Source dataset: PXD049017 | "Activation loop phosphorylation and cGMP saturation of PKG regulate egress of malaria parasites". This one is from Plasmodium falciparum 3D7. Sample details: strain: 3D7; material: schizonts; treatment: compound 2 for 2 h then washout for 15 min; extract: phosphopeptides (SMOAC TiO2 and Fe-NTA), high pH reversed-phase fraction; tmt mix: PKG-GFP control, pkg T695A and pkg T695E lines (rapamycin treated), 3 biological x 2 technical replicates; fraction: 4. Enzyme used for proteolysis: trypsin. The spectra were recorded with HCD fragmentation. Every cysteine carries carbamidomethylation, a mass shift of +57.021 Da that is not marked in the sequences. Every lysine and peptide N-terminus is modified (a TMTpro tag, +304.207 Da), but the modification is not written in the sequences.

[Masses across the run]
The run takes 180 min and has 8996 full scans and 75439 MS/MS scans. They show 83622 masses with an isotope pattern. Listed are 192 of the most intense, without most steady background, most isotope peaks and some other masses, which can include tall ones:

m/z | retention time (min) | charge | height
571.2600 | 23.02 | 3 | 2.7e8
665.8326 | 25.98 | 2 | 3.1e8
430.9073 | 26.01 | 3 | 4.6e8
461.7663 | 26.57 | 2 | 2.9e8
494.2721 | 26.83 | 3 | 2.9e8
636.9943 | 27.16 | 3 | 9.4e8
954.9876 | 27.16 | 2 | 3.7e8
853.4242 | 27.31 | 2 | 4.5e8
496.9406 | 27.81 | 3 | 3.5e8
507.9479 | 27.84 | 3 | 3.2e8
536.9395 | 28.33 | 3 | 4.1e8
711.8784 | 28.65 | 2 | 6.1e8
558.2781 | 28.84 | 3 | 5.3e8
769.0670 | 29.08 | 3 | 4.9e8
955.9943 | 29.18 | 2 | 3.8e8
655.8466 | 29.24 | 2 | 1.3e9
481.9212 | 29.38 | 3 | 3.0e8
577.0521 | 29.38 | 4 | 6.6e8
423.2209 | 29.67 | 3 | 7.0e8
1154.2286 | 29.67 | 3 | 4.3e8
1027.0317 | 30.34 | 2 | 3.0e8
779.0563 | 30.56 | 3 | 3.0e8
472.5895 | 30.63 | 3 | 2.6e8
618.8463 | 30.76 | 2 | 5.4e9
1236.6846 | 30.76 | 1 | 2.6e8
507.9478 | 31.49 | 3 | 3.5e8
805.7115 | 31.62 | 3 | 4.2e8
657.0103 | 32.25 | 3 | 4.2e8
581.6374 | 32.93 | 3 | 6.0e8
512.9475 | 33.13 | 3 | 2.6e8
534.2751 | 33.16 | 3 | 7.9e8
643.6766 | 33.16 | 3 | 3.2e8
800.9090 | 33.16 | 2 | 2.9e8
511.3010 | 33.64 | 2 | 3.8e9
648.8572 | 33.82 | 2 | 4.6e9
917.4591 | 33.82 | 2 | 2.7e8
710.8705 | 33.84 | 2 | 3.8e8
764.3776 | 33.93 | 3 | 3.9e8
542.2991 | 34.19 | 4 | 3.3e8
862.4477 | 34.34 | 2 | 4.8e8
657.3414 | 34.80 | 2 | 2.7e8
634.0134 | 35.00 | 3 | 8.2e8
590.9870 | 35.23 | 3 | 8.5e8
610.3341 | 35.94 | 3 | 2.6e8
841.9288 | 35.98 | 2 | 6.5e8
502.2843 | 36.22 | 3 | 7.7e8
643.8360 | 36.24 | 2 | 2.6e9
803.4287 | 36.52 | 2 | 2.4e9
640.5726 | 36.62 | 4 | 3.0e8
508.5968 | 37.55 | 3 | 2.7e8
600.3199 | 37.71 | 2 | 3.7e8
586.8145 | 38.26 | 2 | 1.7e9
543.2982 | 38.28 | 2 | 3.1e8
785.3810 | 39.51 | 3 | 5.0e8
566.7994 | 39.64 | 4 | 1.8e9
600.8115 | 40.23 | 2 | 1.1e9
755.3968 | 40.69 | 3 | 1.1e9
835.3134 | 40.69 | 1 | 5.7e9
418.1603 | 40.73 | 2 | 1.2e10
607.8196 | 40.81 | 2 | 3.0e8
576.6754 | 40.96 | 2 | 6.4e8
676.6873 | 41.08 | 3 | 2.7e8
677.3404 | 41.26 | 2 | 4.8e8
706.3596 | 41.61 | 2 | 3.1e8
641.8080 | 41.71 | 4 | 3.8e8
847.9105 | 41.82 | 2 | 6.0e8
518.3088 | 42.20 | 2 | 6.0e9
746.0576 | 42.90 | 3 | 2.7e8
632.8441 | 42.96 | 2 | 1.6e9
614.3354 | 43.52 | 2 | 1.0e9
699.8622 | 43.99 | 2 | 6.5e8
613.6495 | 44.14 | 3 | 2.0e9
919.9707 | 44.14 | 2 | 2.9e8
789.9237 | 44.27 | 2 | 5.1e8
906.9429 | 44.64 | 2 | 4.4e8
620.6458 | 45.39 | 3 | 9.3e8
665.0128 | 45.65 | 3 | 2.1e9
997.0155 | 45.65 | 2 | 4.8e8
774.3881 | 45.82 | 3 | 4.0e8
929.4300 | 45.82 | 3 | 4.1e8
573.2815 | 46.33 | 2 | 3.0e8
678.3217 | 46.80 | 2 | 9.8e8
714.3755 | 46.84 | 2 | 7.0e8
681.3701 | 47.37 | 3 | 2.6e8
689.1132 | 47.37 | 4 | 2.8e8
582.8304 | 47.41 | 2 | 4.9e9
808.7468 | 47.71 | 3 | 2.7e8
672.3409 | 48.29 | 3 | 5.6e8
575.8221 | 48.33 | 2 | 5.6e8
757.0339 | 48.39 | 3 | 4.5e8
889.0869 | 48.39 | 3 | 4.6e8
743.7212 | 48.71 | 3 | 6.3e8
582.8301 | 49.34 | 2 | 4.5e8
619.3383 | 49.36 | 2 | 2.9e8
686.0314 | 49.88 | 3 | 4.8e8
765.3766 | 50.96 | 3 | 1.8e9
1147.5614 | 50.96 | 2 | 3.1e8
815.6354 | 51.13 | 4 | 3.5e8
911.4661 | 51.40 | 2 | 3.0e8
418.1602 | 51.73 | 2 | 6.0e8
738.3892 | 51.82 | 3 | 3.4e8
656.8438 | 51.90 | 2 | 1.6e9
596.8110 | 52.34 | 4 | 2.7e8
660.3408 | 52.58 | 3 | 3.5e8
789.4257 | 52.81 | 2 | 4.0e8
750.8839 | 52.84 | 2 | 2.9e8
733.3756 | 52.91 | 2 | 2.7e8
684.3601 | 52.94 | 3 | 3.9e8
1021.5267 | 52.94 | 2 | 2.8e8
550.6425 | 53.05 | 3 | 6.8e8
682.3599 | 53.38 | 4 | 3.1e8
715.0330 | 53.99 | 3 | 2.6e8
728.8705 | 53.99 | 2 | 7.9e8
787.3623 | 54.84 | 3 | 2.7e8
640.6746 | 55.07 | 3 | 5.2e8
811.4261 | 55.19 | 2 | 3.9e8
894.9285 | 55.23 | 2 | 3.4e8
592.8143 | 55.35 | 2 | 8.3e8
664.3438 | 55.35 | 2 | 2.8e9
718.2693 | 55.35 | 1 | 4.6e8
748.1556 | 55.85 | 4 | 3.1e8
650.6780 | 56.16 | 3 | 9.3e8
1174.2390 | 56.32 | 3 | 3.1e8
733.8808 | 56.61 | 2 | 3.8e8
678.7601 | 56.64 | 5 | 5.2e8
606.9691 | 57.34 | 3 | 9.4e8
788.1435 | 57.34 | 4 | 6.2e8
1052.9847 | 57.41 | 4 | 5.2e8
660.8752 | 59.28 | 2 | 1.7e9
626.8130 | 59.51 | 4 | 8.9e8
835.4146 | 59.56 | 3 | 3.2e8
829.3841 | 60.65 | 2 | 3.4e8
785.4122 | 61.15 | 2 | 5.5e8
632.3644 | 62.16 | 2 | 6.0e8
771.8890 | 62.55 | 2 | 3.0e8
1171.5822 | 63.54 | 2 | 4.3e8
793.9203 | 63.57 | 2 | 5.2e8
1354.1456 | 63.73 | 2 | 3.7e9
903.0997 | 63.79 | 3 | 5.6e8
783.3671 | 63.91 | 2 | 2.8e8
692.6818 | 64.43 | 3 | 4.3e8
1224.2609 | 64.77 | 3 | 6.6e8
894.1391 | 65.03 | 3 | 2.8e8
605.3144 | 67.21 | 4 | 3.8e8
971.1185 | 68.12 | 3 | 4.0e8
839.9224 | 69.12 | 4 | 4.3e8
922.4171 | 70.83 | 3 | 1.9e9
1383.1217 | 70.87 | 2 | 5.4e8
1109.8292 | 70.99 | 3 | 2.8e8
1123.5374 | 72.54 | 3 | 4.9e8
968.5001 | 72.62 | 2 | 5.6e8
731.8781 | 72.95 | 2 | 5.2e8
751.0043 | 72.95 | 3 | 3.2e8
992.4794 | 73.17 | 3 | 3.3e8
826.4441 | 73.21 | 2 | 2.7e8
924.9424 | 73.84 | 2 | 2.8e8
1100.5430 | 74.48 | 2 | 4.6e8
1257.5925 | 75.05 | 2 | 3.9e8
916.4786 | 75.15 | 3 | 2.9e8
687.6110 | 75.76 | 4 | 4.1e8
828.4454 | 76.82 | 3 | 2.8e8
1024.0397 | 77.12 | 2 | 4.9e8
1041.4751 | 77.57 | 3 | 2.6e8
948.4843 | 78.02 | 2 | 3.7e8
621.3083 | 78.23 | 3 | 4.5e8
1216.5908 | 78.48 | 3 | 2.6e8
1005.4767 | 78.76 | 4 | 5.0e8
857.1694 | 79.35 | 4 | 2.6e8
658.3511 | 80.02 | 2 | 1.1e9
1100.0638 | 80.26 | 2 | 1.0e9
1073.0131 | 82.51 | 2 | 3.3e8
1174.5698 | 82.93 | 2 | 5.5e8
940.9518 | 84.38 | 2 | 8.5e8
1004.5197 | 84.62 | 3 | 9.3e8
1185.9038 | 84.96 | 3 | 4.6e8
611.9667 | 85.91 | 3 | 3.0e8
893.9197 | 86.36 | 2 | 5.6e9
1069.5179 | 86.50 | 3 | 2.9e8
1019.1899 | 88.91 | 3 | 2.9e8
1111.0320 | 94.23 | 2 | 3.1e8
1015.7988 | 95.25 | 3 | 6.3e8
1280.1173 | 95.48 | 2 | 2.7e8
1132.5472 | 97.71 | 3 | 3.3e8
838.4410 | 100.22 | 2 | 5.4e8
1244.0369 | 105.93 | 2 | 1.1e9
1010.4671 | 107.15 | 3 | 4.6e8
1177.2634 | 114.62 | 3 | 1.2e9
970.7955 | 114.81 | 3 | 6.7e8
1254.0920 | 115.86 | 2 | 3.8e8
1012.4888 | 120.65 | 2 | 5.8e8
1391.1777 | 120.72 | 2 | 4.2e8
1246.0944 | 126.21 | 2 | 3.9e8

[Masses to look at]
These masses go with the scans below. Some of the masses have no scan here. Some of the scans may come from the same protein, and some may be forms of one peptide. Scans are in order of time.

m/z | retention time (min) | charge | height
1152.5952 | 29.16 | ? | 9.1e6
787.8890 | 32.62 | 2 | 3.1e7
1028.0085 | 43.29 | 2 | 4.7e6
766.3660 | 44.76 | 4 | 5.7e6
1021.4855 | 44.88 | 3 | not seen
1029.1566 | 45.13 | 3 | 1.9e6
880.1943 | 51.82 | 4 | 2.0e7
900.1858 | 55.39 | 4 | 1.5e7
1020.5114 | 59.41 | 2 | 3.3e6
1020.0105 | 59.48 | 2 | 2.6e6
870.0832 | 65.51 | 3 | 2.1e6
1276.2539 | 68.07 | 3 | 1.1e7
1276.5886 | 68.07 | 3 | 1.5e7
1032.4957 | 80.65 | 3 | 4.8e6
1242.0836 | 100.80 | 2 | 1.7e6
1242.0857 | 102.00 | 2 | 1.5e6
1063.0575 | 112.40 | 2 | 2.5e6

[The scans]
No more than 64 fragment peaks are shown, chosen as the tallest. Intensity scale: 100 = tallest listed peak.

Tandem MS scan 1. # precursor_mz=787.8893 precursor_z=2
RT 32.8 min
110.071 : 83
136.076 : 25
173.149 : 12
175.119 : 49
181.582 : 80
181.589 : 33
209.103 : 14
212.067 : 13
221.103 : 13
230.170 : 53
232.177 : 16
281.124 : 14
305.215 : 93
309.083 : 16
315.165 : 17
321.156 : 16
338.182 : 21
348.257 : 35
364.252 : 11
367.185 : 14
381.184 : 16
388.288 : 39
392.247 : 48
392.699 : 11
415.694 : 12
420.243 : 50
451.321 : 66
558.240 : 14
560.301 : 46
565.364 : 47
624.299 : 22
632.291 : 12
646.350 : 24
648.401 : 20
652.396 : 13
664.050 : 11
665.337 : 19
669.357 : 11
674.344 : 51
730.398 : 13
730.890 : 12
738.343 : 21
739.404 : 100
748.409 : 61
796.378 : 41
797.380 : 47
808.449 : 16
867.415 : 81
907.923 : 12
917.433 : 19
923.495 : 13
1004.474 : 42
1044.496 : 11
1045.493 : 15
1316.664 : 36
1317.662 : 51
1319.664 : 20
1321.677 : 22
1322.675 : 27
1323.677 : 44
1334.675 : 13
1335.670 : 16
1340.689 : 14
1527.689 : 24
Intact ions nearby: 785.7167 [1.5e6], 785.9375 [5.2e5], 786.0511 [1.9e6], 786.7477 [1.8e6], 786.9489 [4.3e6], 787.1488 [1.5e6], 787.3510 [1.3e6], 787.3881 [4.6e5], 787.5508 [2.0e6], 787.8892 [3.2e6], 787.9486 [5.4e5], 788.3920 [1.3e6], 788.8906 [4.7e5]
Ion assignments:
305.22	cleaved tag
451.32	y1
392.25	b1
565.36	y2
136.08	immonium Y
808.45	y5-H3PO4
652.40	y3
364.25	a1
669.36	b3
Sequences that fit:
1. SYNS[Phospho]SSNK: toss-up, 50%
2. SYNSS[Phospho]SNK: toss-up, 40%
Too few site-determining ions to place the modification firmly.

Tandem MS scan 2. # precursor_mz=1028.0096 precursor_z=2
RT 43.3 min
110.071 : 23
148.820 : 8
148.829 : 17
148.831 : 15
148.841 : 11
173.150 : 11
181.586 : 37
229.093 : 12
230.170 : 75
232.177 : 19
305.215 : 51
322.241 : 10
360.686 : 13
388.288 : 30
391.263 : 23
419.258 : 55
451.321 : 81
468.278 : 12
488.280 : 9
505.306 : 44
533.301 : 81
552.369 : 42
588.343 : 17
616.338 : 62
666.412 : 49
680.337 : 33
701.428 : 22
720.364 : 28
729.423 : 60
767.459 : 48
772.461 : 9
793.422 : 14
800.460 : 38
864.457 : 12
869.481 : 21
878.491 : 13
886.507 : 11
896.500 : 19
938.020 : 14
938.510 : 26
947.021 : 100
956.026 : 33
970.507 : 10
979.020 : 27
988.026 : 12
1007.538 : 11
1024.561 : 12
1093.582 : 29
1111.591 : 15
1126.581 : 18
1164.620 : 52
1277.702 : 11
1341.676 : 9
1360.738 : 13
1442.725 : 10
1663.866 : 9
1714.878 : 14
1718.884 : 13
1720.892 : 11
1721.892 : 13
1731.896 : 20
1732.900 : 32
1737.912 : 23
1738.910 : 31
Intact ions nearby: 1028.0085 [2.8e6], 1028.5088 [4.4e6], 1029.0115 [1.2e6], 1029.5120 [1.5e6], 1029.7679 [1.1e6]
Ion assignments:
451.32	y1
533.30	b2
616.34	b3-CH4SO
729.42	b4-CH4SO
419.26	b1
1164.62	y8-H3PO4
305.22	cleaved tag
666.41	y3
767.46	y4
505.31	a2
552.37	y2
800.46	b5-CH4SO
680.34	b3
1093.58	y7-H3PO4
979.02	prec-H3PO4(2+)
391.26	a1
896.50	y5
793.42	b4
878.49	y5-H2O
864.46	b5
1024.56	y6
1277.70	y9-H3PO4
1007.54	y6-NH3
Sequences that fit:
1. NNM[Oxidation]LAS[Phospho]QETNTK: near certain, 99%

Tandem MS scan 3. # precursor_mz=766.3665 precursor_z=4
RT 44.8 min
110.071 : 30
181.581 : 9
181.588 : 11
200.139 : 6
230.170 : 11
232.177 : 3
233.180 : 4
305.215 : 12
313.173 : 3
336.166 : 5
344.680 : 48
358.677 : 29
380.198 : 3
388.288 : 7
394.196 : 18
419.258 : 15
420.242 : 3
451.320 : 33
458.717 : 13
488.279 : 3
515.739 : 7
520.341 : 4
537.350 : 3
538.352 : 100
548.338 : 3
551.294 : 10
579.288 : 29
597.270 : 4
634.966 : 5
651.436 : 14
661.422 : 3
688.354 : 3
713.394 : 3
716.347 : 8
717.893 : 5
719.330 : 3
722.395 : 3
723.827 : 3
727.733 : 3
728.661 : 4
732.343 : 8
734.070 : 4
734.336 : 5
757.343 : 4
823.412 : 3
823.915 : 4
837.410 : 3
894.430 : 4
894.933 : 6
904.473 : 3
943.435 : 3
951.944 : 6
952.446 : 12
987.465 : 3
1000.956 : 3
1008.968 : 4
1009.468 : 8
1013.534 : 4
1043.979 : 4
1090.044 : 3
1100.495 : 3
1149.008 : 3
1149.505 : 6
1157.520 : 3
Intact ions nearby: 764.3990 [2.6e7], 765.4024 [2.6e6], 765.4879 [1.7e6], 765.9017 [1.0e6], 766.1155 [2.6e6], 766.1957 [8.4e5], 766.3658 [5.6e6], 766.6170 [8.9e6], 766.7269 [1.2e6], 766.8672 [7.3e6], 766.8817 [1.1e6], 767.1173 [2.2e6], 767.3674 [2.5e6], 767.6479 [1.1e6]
Ion assignments:
538.35	y2
451.32	y1
110.07	immonium H
579.29	b2
358.68	b3(2+)
394.20	b4(2+)
419.26	b1
651.44	y3
458.72	b5(2+)
305.22	cleaved tag
952.45	b13(2+) M+1
551.29	a2
1009.47	b14(2+) M+1
732.34	b9(2+)
716.35	b3
515.74	b6(2+)
894.93	b12(2+) M+1
951.94	b13(2+)
634.97	b13(3+)
1008.97	b14(2+)
894.43	b12(2+)
597.27	b7(2+)
520.34	y2-H2O
837.41	b11(2+)
1100.50	b16-H3PO4(2+)
943.44	b13-NH3(2+)
688.35	a3
723.83	b9-NH3(2+)
1157.52	b17-H3PO4(2+)
Sequences that fit:
1. NCHAENYNRPLNDNS[Phospho]NNISK: near certain, 99%

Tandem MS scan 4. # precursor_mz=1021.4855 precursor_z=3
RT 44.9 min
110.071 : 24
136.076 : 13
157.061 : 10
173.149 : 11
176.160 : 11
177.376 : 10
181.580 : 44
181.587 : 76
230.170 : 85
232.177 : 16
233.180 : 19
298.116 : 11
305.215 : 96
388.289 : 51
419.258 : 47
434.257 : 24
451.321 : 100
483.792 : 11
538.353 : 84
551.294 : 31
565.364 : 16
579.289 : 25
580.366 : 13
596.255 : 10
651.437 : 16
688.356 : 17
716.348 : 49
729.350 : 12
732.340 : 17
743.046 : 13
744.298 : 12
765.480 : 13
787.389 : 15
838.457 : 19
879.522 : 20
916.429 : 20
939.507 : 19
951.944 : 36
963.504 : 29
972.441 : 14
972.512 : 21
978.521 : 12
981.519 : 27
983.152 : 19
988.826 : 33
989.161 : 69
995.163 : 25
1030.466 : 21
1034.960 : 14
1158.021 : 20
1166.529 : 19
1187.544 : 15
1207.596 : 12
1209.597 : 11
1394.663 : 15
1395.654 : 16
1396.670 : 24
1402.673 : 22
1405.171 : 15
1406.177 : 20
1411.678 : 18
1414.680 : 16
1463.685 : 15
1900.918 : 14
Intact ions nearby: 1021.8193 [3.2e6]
Same neutral mass as scan 3, in a different charge state and at about the same time. Recurring here: scan 3's b1, b2, b3, b9(2+), b13(2+), y1, y2 and y3.
Ion assignments:
451.32	y1
305.22	cleaved tag
538.35	y2
989.16	prec-H3PO4(3+) M+1
716.35	b3
419.26	b1
951.94	b13(2+)
988.83	prec-H3PO4(3+)
551.29	a2
579.29	b2
110.07	immonium H
1030.47	b6
916.43	b5
879.52	y5
732.34	b9(2+)
688.36	a3
651.44	y3
787.39	b4
1463.69	b9
136.08	immonium Y
765.48	y4
Sequences that fit:
1. NCHAENYNRPLNDNS[Phospho]NNISK: near certain, 99%

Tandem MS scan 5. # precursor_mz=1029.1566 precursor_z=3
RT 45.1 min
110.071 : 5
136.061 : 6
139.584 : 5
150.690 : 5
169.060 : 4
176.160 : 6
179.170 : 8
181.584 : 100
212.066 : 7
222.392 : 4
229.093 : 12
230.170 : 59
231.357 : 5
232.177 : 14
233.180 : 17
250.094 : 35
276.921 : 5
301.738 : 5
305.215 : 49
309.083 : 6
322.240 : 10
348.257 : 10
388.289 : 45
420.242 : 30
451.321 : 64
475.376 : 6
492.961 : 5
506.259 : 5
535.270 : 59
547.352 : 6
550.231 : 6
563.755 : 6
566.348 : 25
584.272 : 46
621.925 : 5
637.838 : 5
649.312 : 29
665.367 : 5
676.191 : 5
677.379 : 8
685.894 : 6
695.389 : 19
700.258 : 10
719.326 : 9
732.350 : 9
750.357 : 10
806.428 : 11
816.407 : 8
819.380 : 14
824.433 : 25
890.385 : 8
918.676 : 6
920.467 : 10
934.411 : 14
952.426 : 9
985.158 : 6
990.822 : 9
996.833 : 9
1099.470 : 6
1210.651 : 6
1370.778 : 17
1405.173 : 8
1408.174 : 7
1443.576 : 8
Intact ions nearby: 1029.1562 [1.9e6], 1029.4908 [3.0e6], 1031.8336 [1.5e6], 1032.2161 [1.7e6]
Ion assignments:
451.32	y1
535.27	b2
305.22	cleaved tag
420.24	b1
649.31	b3
824.43	y4
566.35	y2
695.39	y3
1370.78	y6
934.41	b6-H3PO4
819.38	b5-H3PO4
806.43	y4-H2O
750.36	b4
732.35	b4-H2O
677.38	y3-H2O
685.89	y6(2+)
Sequences that fit:
1. DDNTS[Phospho]DNNNNNINKEEDK: very likely, 95%

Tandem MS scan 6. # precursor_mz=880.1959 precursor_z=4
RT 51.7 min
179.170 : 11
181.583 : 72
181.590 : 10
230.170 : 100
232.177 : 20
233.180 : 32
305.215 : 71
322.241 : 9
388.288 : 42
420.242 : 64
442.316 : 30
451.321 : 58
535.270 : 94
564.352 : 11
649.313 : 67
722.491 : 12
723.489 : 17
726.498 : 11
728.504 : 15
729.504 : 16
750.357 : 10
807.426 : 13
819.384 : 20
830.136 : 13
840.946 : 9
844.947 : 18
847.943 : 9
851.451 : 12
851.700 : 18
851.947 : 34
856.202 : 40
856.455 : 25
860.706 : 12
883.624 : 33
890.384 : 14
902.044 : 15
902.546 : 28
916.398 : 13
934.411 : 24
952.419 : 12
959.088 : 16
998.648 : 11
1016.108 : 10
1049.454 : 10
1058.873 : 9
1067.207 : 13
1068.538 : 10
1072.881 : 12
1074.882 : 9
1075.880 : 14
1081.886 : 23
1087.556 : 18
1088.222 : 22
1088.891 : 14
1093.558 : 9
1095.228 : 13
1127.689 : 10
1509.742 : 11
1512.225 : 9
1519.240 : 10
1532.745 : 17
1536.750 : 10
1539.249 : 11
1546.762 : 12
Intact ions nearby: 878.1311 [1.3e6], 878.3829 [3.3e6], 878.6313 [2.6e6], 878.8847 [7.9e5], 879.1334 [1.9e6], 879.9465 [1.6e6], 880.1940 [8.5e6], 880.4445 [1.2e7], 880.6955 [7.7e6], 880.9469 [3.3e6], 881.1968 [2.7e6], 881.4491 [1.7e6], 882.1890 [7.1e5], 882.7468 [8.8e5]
Against scan 5, the neutral mass is about 432.31 Da heavier. Shared peaks include that scan's b1, b2, b3, b4 and y1. Moved by the same mass, divided by the ion's charge: scan 5's y2 to 998.65 (y3 here), y3 to 1127.69 (y4 here), y6(2+) to 902.04 (y7(2+) here).
Ion assignments:
535.27	b2
305.22	cleaved tag
649.31	b3
420.24	b1
451.32	y1
883.62	y2
442.32	y2(2+)
902.55	y7(2+) M+1
934.41	b6-H3PO4
819.38	b5-H3PO4
902.04	y7(2+)
564.35	y4(2+)
998.65	y3
1127.69	y4
750.36	b4
Sequences that fit:
1. DDNTS[Phospho]DNNNNNINKEEDKK: very likely, 95%

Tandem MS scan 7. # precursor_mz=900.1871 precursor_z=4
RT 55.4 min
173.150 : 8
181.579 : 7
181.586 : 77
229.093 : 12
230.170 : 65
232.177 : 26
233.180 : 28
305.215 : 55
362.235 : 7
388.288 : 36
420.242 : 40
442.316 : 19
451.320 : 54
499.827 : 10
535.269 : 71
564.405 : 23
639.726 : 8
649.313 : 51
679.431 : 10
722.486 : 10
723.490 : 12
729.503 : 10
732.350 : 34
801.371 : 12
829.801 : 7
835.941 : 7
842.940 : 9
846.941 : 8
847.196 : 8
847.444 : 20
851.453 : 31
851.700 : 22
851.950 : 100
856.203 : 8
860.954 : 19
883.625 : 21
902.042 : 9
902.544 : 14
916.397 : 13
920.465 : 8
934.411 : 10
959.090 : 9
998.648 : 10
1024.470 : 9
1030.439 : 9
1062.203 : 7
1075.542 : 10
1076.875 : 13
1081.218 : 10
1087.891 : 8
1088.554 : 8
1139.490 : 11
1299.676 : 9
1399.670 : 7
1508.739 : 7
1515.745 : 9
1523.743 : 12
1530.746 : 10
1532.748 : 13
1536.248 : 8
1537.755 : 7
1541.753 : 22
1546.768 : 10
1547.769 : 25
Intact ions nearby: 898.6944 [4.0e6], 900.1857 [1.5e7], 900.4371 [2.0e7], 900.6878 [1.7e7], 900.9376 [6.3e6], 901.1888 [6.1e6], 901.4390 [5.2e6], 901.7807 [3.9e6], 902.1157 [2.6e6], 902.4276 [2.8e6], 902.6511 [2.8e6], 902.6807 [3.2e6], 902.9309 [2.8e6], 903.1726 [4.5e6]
Relative to scan 6, this peptide measures about 79.96 Da heavier. Shared peaks include that scan's b1, b2, b3, y1, y2, y2(2+), y3 and y7(2+).
Ion assignments:
535.27	b2
305.22	cleaved tag
451.32	y1
649.31	b3
420.24	b1
732.35	b4-H3PO4
883.63	y2
442.32	y2(2+)
902.54	y7(2+) M+1
998.65	y3
499.83	y3(2+)
902.04	y7(2+)
Sequences that fit:
1. DDNT[Phospho]S[Phospho]DNNNNNINKEEDKK: very likely, 90%

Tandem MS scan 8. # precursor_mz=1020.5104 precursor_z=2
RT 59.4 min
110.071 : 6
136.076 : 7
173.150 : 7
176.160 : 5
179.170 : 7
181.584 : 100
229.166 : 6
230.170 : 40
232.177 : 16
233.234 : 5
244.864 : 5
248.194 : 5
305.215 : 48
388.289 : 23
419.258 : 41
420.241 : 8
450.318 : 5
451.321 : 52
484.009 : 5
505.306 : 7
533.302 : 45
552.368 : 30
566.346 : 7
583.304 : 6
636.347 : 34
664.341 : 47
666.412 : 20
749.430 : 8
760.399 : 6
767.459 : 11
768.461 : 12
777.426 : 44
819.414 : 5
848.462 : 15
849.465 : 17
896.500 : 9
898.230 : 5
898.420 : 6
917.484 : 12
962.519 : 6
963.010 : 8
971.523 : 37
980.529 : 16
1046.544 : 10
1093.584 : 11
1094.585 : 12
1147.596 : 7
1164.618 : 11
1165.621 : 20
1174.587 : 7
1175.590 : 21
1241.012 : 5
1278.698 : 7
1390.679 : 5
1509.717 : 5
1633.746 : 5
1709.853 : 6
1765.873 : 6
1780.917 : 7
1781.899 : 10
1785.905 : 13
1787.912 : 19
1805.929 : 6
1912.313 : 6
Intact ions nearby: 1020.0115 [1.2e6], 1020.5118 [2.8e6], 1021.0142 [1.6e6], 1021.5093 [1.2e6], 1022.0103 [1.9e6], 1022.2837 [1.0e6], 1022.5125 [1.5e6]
Ion assignments:
451.32	y1
305.22	cleaved tag
664.34	b3
533.30	b2
777.43	b4
419.26	b1
636.35	a3
552.37	y2
1175.59	b8-H3PO4 M+1
1165.62	y8-H3PO4 M+1
666.41	y3
849.47	b5 M+1
848.46	b5
917.48	b6-H3PO4
768.46	y4 M+1
1094.59	y7-H3PO4 M+1
1164.62	y8-H3PO4
767.46	y4
1093.58	y7-H3PO4
896.50	y5
749.43	a4
505.31	a2
1174.59	b8-H3PO4
760.40	b4-NH3
Sequences that fit:
1. NNMLAS[Phospho]QETNTK with an M+1 precursor: near certain, 99%

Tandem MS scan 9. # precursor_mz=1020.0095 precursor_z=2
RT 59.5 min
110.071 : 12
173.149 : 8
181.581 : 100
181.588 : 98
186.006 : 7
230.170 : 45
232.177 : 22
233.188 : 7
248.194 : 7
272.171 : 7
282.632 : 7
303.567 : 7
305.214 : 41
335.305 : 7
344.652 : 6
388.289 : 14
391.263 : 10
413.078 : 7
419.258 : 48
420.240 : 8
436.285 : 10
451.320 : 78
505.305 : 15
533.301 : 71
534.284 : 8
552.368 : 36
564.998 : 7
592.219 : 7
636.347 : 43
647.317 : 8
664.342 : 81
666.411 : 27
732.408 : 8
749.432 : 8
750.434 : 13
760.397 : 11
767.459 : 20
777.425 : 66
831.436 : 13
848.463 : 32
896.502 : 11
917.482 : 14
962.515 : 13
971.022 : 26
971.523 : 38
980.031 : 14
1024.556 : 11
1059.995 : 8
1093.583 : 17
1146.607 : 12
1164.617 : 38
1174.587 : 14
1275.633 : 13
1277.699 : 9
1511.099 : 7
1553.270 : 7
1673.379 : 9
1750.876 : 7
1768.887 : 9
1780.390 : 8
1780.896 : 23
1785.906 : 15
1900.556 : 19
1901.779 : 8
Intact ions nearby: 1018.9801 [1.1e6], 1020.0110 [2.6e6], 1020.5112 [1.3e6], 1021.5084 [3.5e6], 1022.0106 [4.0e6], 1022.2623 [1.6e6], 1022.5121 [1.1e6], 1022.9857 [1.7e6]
Relative to scan 2, this peptide measures about 16.00 Da lighter. Recurring here: that scan's b1, b2, y1, y2, y3, y4, y5 and y6. Shifted by that mass: scan 2's b3 to 664.34, b4 to 777.43, b5 to 848.46.
Ion assignments:
664.34	b3
451.32	y1
533.30	b2
777.43	b4
419.26	b1
636.35	a3
305.21	cleaved tag
1164.62	y8-H3PO4
971.52	prec-H3PO4(2+) M+1
552.37	y2
848.46	b5
666.41	y3
971.02	prec-H3PO4(2+)
767.46	y4
1093.58	y7-H3PO4
505.31	a2
1174.59	b8-H3PO4
917.48	b6-H3PO4
1275.63	b9-H3PO4
750.43	y4-NH3
831.44	b5-NH3
760.40	b4-NH3
896.50	y5
1024.56	y6
391.26	a1
1277.70	y9-H3PO4
749.43	a4
647.32	b3-NH3
Sequences that fit:
1. NNMLAS[Phospho]QETNTK: near certain, 99%

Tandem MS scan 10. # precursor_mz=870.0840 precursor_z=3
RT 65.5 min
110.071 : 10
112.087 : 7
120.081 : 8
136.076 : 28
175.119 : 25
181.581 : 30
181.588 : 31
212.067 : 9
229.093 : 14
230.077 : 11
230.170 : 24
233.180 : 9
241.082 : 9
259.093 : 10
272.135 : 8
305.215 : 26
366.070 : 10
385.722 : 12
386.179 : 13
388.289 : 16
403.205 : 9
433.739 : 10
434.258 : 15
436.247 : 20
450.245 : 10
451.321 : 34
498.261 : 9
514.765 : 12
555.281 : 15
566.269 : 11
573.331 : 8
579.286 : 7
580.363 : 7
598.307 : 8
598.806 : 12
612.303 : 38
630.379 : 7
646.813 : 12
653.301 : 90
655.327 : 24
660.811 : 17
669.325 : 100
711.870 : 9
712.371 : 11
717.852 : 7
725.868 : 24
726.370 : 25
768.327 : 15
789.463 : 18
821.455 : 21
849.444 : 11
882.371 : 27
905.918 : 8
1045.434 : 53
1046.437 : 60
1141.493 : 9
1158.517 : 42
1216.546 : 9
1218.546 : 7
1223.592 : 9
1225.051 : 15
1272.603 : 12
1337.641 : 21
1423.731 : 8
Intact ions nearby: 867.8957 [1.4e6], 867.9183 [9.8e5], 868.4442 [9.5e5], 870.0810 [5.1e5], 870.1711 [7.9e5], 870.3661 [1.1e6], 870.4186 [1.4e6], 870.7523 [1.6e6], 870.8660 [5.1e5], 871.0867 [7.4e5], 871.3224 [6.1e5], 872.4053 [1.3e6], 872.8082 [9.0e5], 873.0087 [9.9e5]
Ion assignments:
669.33	b8(2+)
653.30	y5
1046.44	y8 M+1
1045.43	y8
1158.52	y9
612.30	b7(2+)
136.08	immonium Y
882.37	y7
305.22	cleaved tag
726.37	b9(2+) M+1
175.12	y1
725.87	b9(2+)
1337.64	b8
660.81	b8-NH3(2+)
768.33	y6
555.28	b6(2+)
229.09	int(NN)
386.18	y3-NH3
849.44	b4-NH3
566.27	y4
230.08	int(ND)
259.09	int(EE)
433.74	b4(2+)
241.08	int(EE-H2O)
498.26	b5(2+)
403.21	y3
1223.59	b7
1141.49	y9-NH3
272.14	y2-NH3
120.08	immonium F
573.33	b2-NH3
112.09	immonium R-NH3
Sequences that fit:
1. REFEENNNIIYNDSYNNR: near certain, 99%

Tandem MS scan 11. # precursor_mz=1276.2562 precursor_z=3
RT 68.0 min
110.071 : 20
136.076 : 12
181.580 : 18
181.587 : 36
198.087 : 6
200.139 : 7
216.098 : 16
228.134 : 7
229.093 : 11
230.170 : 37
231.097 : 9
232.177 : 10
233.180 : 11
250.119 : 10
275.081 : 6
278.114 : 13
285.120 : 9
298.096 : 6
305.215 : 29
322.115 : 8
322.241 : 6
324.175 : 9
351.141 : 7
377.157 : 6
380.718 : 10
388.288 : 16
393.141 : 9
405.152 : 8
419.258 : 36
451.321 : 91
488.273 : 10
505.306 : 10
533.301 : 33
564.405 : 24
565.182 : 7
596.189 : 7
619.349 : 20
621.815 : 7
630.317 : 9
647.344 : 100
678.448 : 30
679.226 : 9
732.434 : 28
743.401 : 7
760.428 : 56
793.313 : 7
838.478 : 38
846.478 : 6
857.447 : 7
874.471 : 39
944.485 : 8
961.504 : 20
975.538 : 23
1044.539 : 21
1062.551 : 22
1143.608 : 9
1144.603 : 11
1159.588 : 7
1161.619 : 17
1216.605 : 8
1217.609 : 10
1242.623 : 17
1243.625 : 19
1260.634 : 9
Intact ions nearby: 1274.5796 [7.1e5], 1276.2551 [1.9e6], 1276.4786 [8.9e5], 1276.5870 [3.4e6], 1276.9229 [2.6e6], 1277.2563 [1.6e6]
Ion assignments:
647.34	b3
451.32	y1
760.43	b4
874.47	b5
838.48	y4
419.26	b1
533.30	b2
678.45	y3
305.22	cleaved tag
732.43	a4
564.41	y2
975.54	y5
1062.55	b7
1044.54	b7-H2O
619.35	a3
110.07	immonium H
961.50	b6
1161.62	b8
216.10	int(NT)
278.11	int(NY)
136.08	immonium Y
1144.60	b8-NH3
229.09	int(NN)
250.12	int(NY-CO)
488.27	y5(2+)
505.31	a2
1143.61	b8-H2O
393.14	int(NYD)
630.32	b3-NH3
231.10	int(TE)
1260.63	y8-H3PO4
944.49	b6-NH3
743.40	b4-NH3
1159.59	y7-H3PO4
228.13	int(NI)
200.14	int(NI-CO)
857.45	b5-NH3
275.08	int(CN)
298.10	int(HC)
846.48	a5
198.09	int(NT-H2O)
Sequences that fit:
1. NNNINSTVNYDNTNTEENITS[Phospho]DHCNIK: very likely, 85%
2. NNNINSTVNYDNTNTEENIT[Phospho]SDHCNIK: long shot, 10%
Too few site-determining ions to place the modification firmly.

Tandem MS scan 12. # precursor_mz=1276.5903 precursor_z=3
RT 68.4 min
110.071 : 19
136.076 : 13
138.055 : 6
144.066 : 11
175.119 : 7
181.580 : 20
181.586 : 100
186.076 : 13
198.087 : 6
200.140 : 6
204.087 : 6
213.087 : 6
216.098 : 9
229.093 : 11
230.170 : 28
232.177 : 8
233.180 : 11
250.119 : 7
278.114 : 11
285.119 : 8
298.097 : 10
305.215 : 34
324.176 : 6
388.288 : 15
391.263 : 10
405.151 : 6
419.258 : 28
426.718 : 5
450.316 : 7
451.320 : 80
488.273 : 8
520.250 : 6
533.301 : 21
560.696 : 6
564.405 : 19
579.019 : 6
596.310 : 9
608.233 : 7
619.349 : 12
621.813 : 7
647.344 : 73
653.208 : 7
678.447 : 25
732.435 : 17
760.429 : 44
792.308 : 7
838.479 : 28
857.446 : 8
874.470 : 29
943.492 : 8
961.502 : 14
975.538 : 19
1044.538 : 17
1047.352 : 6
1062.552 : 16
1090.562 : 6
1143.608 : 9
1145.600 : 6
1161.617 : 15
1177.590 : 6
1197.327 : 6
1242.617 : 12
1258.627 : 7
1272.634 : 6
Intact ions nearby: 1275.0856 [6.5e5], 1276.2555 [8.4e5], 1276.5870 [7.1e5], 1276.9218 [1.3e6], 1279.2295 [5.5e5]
Ion assignments:
451.32	y1
647.34	b3
760.43	b4
305.22	cleaved tag
874.47	b5
838.48	y4
419.26	b1
678.45	y3
533.30	b2
975.54	y5
110.07	immonium H
564.41	y2
1044.54	b7-H2O
732.44	a4
1062.55	b7
1161.62	b8
961.50	b6
136.08	immonium Y
619.35	a3
278.11	int(NY)
229.09	int(NN)
391.26	a1
298.10	int(HC)
216.10	int(NT)
1143.61	b8-H2O
488.27	y5(2+)
857.45	b5-NH3
943.49	b6-H2O
250.12	int(NY-CO)
1258.63	b9-NH3
1090.56	y6
1177.59	y7
198.09	int(NT-H2O)
Sequences that fit:
1. NNNINSTVNYDNTNT[Phospho]EENITSDHCNIK with an M+1 precursor: long shot, 25%
2. NNNINSTVNYDNT[Phospho]NTEENITSDHCNIK with an M+1 precursor: long shot, 25%
3. NNNINSTVNY[Phospho]DNTNTEENITSDHCNIK with an M+1 precursor: long shot, 20%
4. NNNINSTVNYDNTNTEENIT[Phospho]SDHCNIK with an M+1 precursor: long shot, 20%
Too few site-determining ions to place the modification firmly.

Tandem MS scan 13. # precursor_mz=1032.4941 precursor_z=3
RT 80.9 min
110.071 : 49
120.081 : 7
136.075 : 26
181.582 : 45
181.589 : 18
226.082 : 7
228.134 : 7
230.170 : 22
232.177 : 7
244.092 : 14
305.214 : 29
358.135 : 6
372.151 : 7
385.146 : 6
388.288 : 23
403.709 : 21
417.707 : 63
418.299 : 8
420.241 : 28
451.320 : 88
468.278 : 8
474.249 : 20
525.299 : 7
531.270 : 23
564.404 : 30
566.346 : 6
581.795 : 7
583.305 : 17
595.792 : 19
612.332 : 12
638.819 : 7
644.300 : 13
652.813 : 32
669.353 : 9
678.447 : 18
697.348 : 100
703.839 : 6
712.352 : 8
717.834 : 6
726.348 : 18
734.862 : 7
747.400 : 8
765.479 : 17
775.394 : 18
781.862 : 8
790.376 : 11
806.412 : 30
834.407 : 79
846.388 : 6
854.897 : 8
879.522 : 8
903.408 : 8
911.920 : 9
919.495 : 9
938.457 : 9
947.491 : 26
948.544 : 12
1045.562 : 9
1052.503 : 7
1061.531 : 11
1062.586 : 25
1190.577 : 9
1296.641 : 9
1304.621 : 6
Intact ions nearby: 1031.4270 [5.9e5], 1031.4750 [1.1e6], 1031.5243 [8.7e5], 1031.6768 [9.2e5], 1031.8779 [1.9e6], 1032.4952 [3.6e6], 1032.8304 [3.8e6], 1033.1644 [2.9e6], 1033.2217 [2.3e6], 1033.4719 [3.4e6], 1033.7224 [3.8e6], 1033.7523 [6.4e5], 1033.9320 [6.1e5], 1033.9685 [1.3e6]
Ion assignments:
697.35	b3
451.32	y1
834.41	b4
417.71	b4(2+)
110.07	immonium H
652.81	b8(2+)
806.41	a4
564.40	y2
305.21	cleaved tag
420.24	b1
947.49	b5
136.08	immonium Y
1062.59	y7-H3PO4
531.27	b6(2+)
474.25	b5(2+)
595.79	b7(2+)
726.35	b9(2+)
678.45	y3
765.48	y4
583.31	b2
244.09	int(NE)
644.30	b8-NH3(2+)
948.54	y6-H3PO4
1061.53	b6
790.38	b10(2+)
669.35	a3
919.50	a5
911.92	b12(2+)
1190.58	b7
854.90	b11(2+)
903.41	b12-NH3(2+)
781.86	b10-NH3(2+)
879.52	y5
372.15	int(QEN)
120.08	immonium F
226.08	int(NE-H2O)
228.13	int(IN)
358.14	int(NEN)
846.39	b11-NH3(2+)
1304.62	b8
717.83	b9-NH3(2+)
Sequences that fit:
1. DYNHINENFQENINS[Phospho]NSNLK: near certain, 99%

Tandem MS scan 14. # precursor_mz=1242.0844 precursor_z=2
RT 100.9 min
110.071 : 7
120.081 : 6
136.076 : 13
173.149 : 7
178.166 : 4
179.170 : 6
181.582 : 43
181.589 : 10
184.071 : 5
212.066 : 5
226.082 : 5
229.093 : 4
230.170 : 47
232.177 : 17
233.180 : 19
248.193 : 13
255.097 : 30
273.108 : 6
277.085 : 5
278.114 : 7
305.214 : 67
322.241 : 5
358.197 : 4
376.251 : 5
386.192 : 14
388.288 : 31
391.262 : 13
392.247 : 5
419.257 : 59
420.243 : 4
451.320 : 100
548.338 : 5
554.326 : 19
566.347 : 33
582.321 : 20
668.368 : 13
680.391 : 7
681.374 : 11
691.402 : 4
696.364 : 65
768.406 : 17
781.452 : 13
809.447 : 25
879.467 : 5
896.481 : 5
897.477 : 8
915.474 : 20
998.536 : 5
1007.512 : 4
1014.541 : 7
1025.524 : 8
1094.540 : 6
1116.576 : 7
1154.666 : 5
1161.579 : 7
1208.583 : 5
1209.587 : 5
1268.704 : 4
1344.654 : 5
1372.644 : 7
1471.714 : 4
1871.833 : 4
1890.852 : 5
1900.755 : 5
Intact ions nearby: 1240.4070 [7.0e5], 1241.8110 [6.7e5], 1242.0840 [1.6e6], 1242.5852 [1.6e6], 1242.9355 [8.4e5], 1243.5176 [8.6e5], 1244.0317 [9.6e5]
Ion assignments:
451.32	y1
305.21	cleaved tag
696.36	b3
419.26	b1
566.35	y2
809.45	b4
582.32	b2
915.47	y5
554.33	a2
768.41	y4
668.37	a3
391.26	a1
136.08	immonium Y
781.45	a4
681.37	y3
1025.52	b6
1014.54	y6
278.11	int(YN)
120.08	immonium F
1094.54	b7-H3PO4
1209.59	b8-H3PO4 M+1
896.48	b5
1208.58	b8-H3PO4
548.34	y2-H2O
1007.51	b6-H2O
Sequences that fit:
1. NYNISES[Phospho]NYVFSDDK: very likely, 90%
2. NYNISESNY[Phospho]VFSDDK: long shot, 10%
Too few site-determining ions to place the modification firmly.

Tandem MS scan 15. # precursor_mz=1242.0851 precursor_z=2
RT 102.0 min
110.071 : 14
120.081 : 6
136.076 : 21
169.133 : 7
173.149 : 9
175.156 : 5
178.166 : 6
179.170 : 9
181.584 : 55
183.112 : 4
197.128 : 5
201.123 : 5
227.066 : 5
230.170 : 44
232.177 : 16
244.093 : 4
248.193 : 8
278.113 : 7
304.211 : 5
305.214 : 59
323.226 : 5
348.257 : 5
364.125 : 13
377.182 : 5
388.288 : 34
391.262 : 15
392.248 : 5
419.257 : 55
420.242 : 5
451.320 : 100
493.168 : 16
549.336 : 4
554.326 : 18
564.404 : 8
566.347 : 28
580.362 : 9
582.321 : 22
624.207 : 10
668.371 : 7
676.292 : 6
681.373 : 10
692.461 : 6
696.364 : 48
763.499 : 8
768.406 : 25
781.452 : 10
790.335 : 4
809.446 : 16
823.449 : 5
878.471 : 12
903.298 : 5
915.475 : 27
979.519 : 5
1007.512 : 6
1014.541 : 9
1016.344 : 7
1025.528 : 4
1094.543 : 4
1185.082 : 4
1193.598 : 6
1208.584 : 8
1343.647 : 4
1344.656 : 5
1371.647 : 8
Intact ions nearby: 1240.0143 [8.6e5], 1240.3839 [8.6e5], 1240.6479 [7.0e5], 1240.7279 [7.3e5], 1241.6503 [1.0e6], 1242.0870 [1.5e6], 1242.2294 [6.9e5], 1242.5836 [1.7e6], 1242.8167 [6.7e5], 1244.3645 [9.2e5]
The same precursor as scan 14. Shared peaks include that scan's b4, b6, y1, y2, y3, y4, y5 and y6.
Ion assignments:
451.32	y1
305.21	cleaved tag
419.26	b1
696.36	b3
566.35	y2
915.48	y5
768.41	y4
582.32	b2
136.08	immonium Y
554.33	a2
809.45	b4
391.26	a1
878.47	b5-H2O
681.37	y3
781.45	a4
1014.54	y6
1208.58	b8-H3PO4
1371.65	b9-H3PO4
668.37	a3
278.11	int(YN)
120.08	immonium F
1007.51	b6-H2O
201.12	int(IS)
377.18	int(NYV)
183.11	int(IS-H2O)
1025.53	b6
1094.54	b7-H3PO4
Sequences that fit:
1. NYNISES[Phospho]NYVFSDDK: likely, 80%
2. NYNIS[Phospho]ESNYVFSDDK: long shot, 20%
Too few site-determining ions to place the modification firmly.

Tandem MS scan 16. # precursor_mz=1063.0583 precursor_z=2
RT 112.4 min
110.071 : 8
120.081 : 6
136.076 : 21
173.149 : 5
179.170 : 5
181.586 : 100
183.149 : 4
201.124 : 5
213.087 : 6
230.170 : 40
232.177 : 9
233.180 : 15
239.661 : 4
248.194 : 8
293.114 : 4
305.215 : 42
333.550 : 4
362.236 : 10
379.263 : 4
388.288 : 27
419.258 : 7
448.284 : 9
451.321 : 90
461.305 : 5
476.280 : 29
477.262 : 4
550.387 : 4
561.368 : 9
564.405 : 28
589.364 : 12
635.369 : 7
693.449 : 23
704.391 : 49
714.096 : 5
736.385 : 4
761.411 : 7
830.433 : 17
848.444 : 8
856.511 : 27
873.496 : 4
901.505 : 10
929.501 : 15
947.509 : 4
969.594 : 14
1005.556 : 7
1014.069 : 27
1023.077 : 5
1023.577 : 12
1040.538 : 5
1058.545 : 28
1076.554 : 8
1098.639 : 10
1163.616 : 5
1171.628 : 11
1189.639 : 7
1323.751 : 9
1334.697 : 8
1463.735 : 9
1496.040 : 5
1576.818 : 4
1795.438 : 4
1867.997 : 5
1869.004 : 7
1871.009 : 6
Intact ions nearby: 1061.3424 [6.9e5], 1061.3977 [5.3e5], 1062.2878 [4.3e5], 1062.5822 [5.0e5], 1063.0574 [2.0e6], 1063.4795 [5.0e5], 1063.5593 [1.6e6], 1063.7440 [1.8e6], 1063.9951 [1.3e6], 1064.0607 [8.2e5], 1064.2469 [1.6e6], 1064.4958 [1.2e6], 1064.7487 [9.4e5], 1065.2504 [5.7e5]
Ion assignments:
451.32	y1
704.39	b4
305.22	cleaved tag
476.28	b2
1058.55	b8-H3PO4
564.41	y2
856.51	y4
1014.07	prec-H3PO4(2+)
693.45	y3
136.08	immonium Y
830.43	b6-H3PO4
929.50	b7-H3PO4
969.59	y5
589.36	b3
1171.63	b9-H3PO4
1098.64	y6
362.24	b1
1463.74	b11-H3PO4
1323.75	y9-H3PO4
561.37	a3
448.28	a2
1334.70	b10-H3PO4
761.41	b5
293.11	int(YE)
1576.82	b12-H3PO4
Sequences that fit:
1. GNLN[Deamidated]GS[Phospho]VEIYELK: very likely, 90%

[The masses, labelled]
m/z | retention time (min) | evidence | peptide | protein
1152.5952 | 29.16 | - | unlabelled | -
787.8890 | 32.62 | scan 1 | SYNS[Phospho]SSNK (site uncertain) | Ubiquitin specific protease, putative (Q8I3A3)
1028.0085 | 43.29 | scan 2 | NNM[Oxidation]LAS[Phospho]QETNTK | Ubiquitin specific protease, putative (Q8I3A3)
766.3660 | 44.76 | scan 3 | NCHAENYNRPLNDNS[Phospho]NNISK | Ubiquitin specific protease, putative (Q8I3A3)
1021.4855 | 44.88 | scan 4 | NCHAENYNRPLNDNS[Phospho]NNISK | Ubiquitin specific protease, putative (Q8I3A3)
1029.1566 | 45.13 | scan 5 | DDNTS[Phospho]DNNNNNINKEEDK | Ubiquitin specific protease, putative (Q8I3A3)
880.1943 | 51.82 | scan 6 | DDNTS[Phospho]DNNNNNINKEEDKK | Ubiquitin specific protease, putative (Q8I3A3)
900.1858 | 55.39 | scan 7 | DDNT[Phospho]S[Phospho]DNNNNNINKEEDKK | Ubiquitin specific protease, putative (Q8I3A3)
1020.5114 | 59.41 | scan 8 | NNMLAS[Phospho]QETNTK with an M+1 precursor | Ubiquitin specific protease, putative (Q8I3A3)
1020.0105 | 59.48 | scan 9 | NNMLAS[Phospho]QETNTK | Ubiquitin specific protease, putative (Q8I3A3)
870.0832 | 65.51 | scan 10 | REFEENNNIIYNDSYNNR | Ubiquitin specific protease, putative (Q8I3A3)
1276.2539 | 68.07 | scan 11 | NNNINSTVNYDNTNTEENITS[Phospho]DHCNIK (site uncertain) | Ubiquitin specific protease, putative (Q8I3A3)
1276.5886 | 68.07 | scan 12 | NNNINSTVNYDNTNT[Phospho]EENITSDHCNIK with an M+1 precursor (site uncertain) | Ubiquitin specific protease, putative (Q8I3A3)
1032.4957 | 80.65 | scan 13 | DYNHINENFQENINS[Phospho]NSNLK | Ubiquitin specific protease, putative (Q8I3A3)
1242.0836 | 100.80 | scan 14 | NYNISES[Phospho]NYVFSDDK (site uncertain) | Ubiquitin specific protease, putative (Q8I3A3)
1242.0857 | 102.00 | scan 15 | NYNISES[Phospho]NYVFSDDK (site uncertain) | Ubiquitin specific protease, putative (Q8I3A3)
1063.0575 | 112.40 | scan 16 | GNLN[Deamidated]GS[Phospho]VEIYELK | Ubiquitin specific protease, putative (Q8I3A3)

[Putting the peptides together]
- Scans 1, 2, 3, 4, 5, 6, 7, 8, 9, 10, 11, 12, 13, 14, 15 and 16: 10 peptides of Ubiquitin specific protease, putative (PF3D7_0904600, Q8I3A3). These scans cover residues 121-132, 203-222, 231-250, 258-284, 478-492, 918-936, 957-987 and 1030-1037 of its 1770 residues.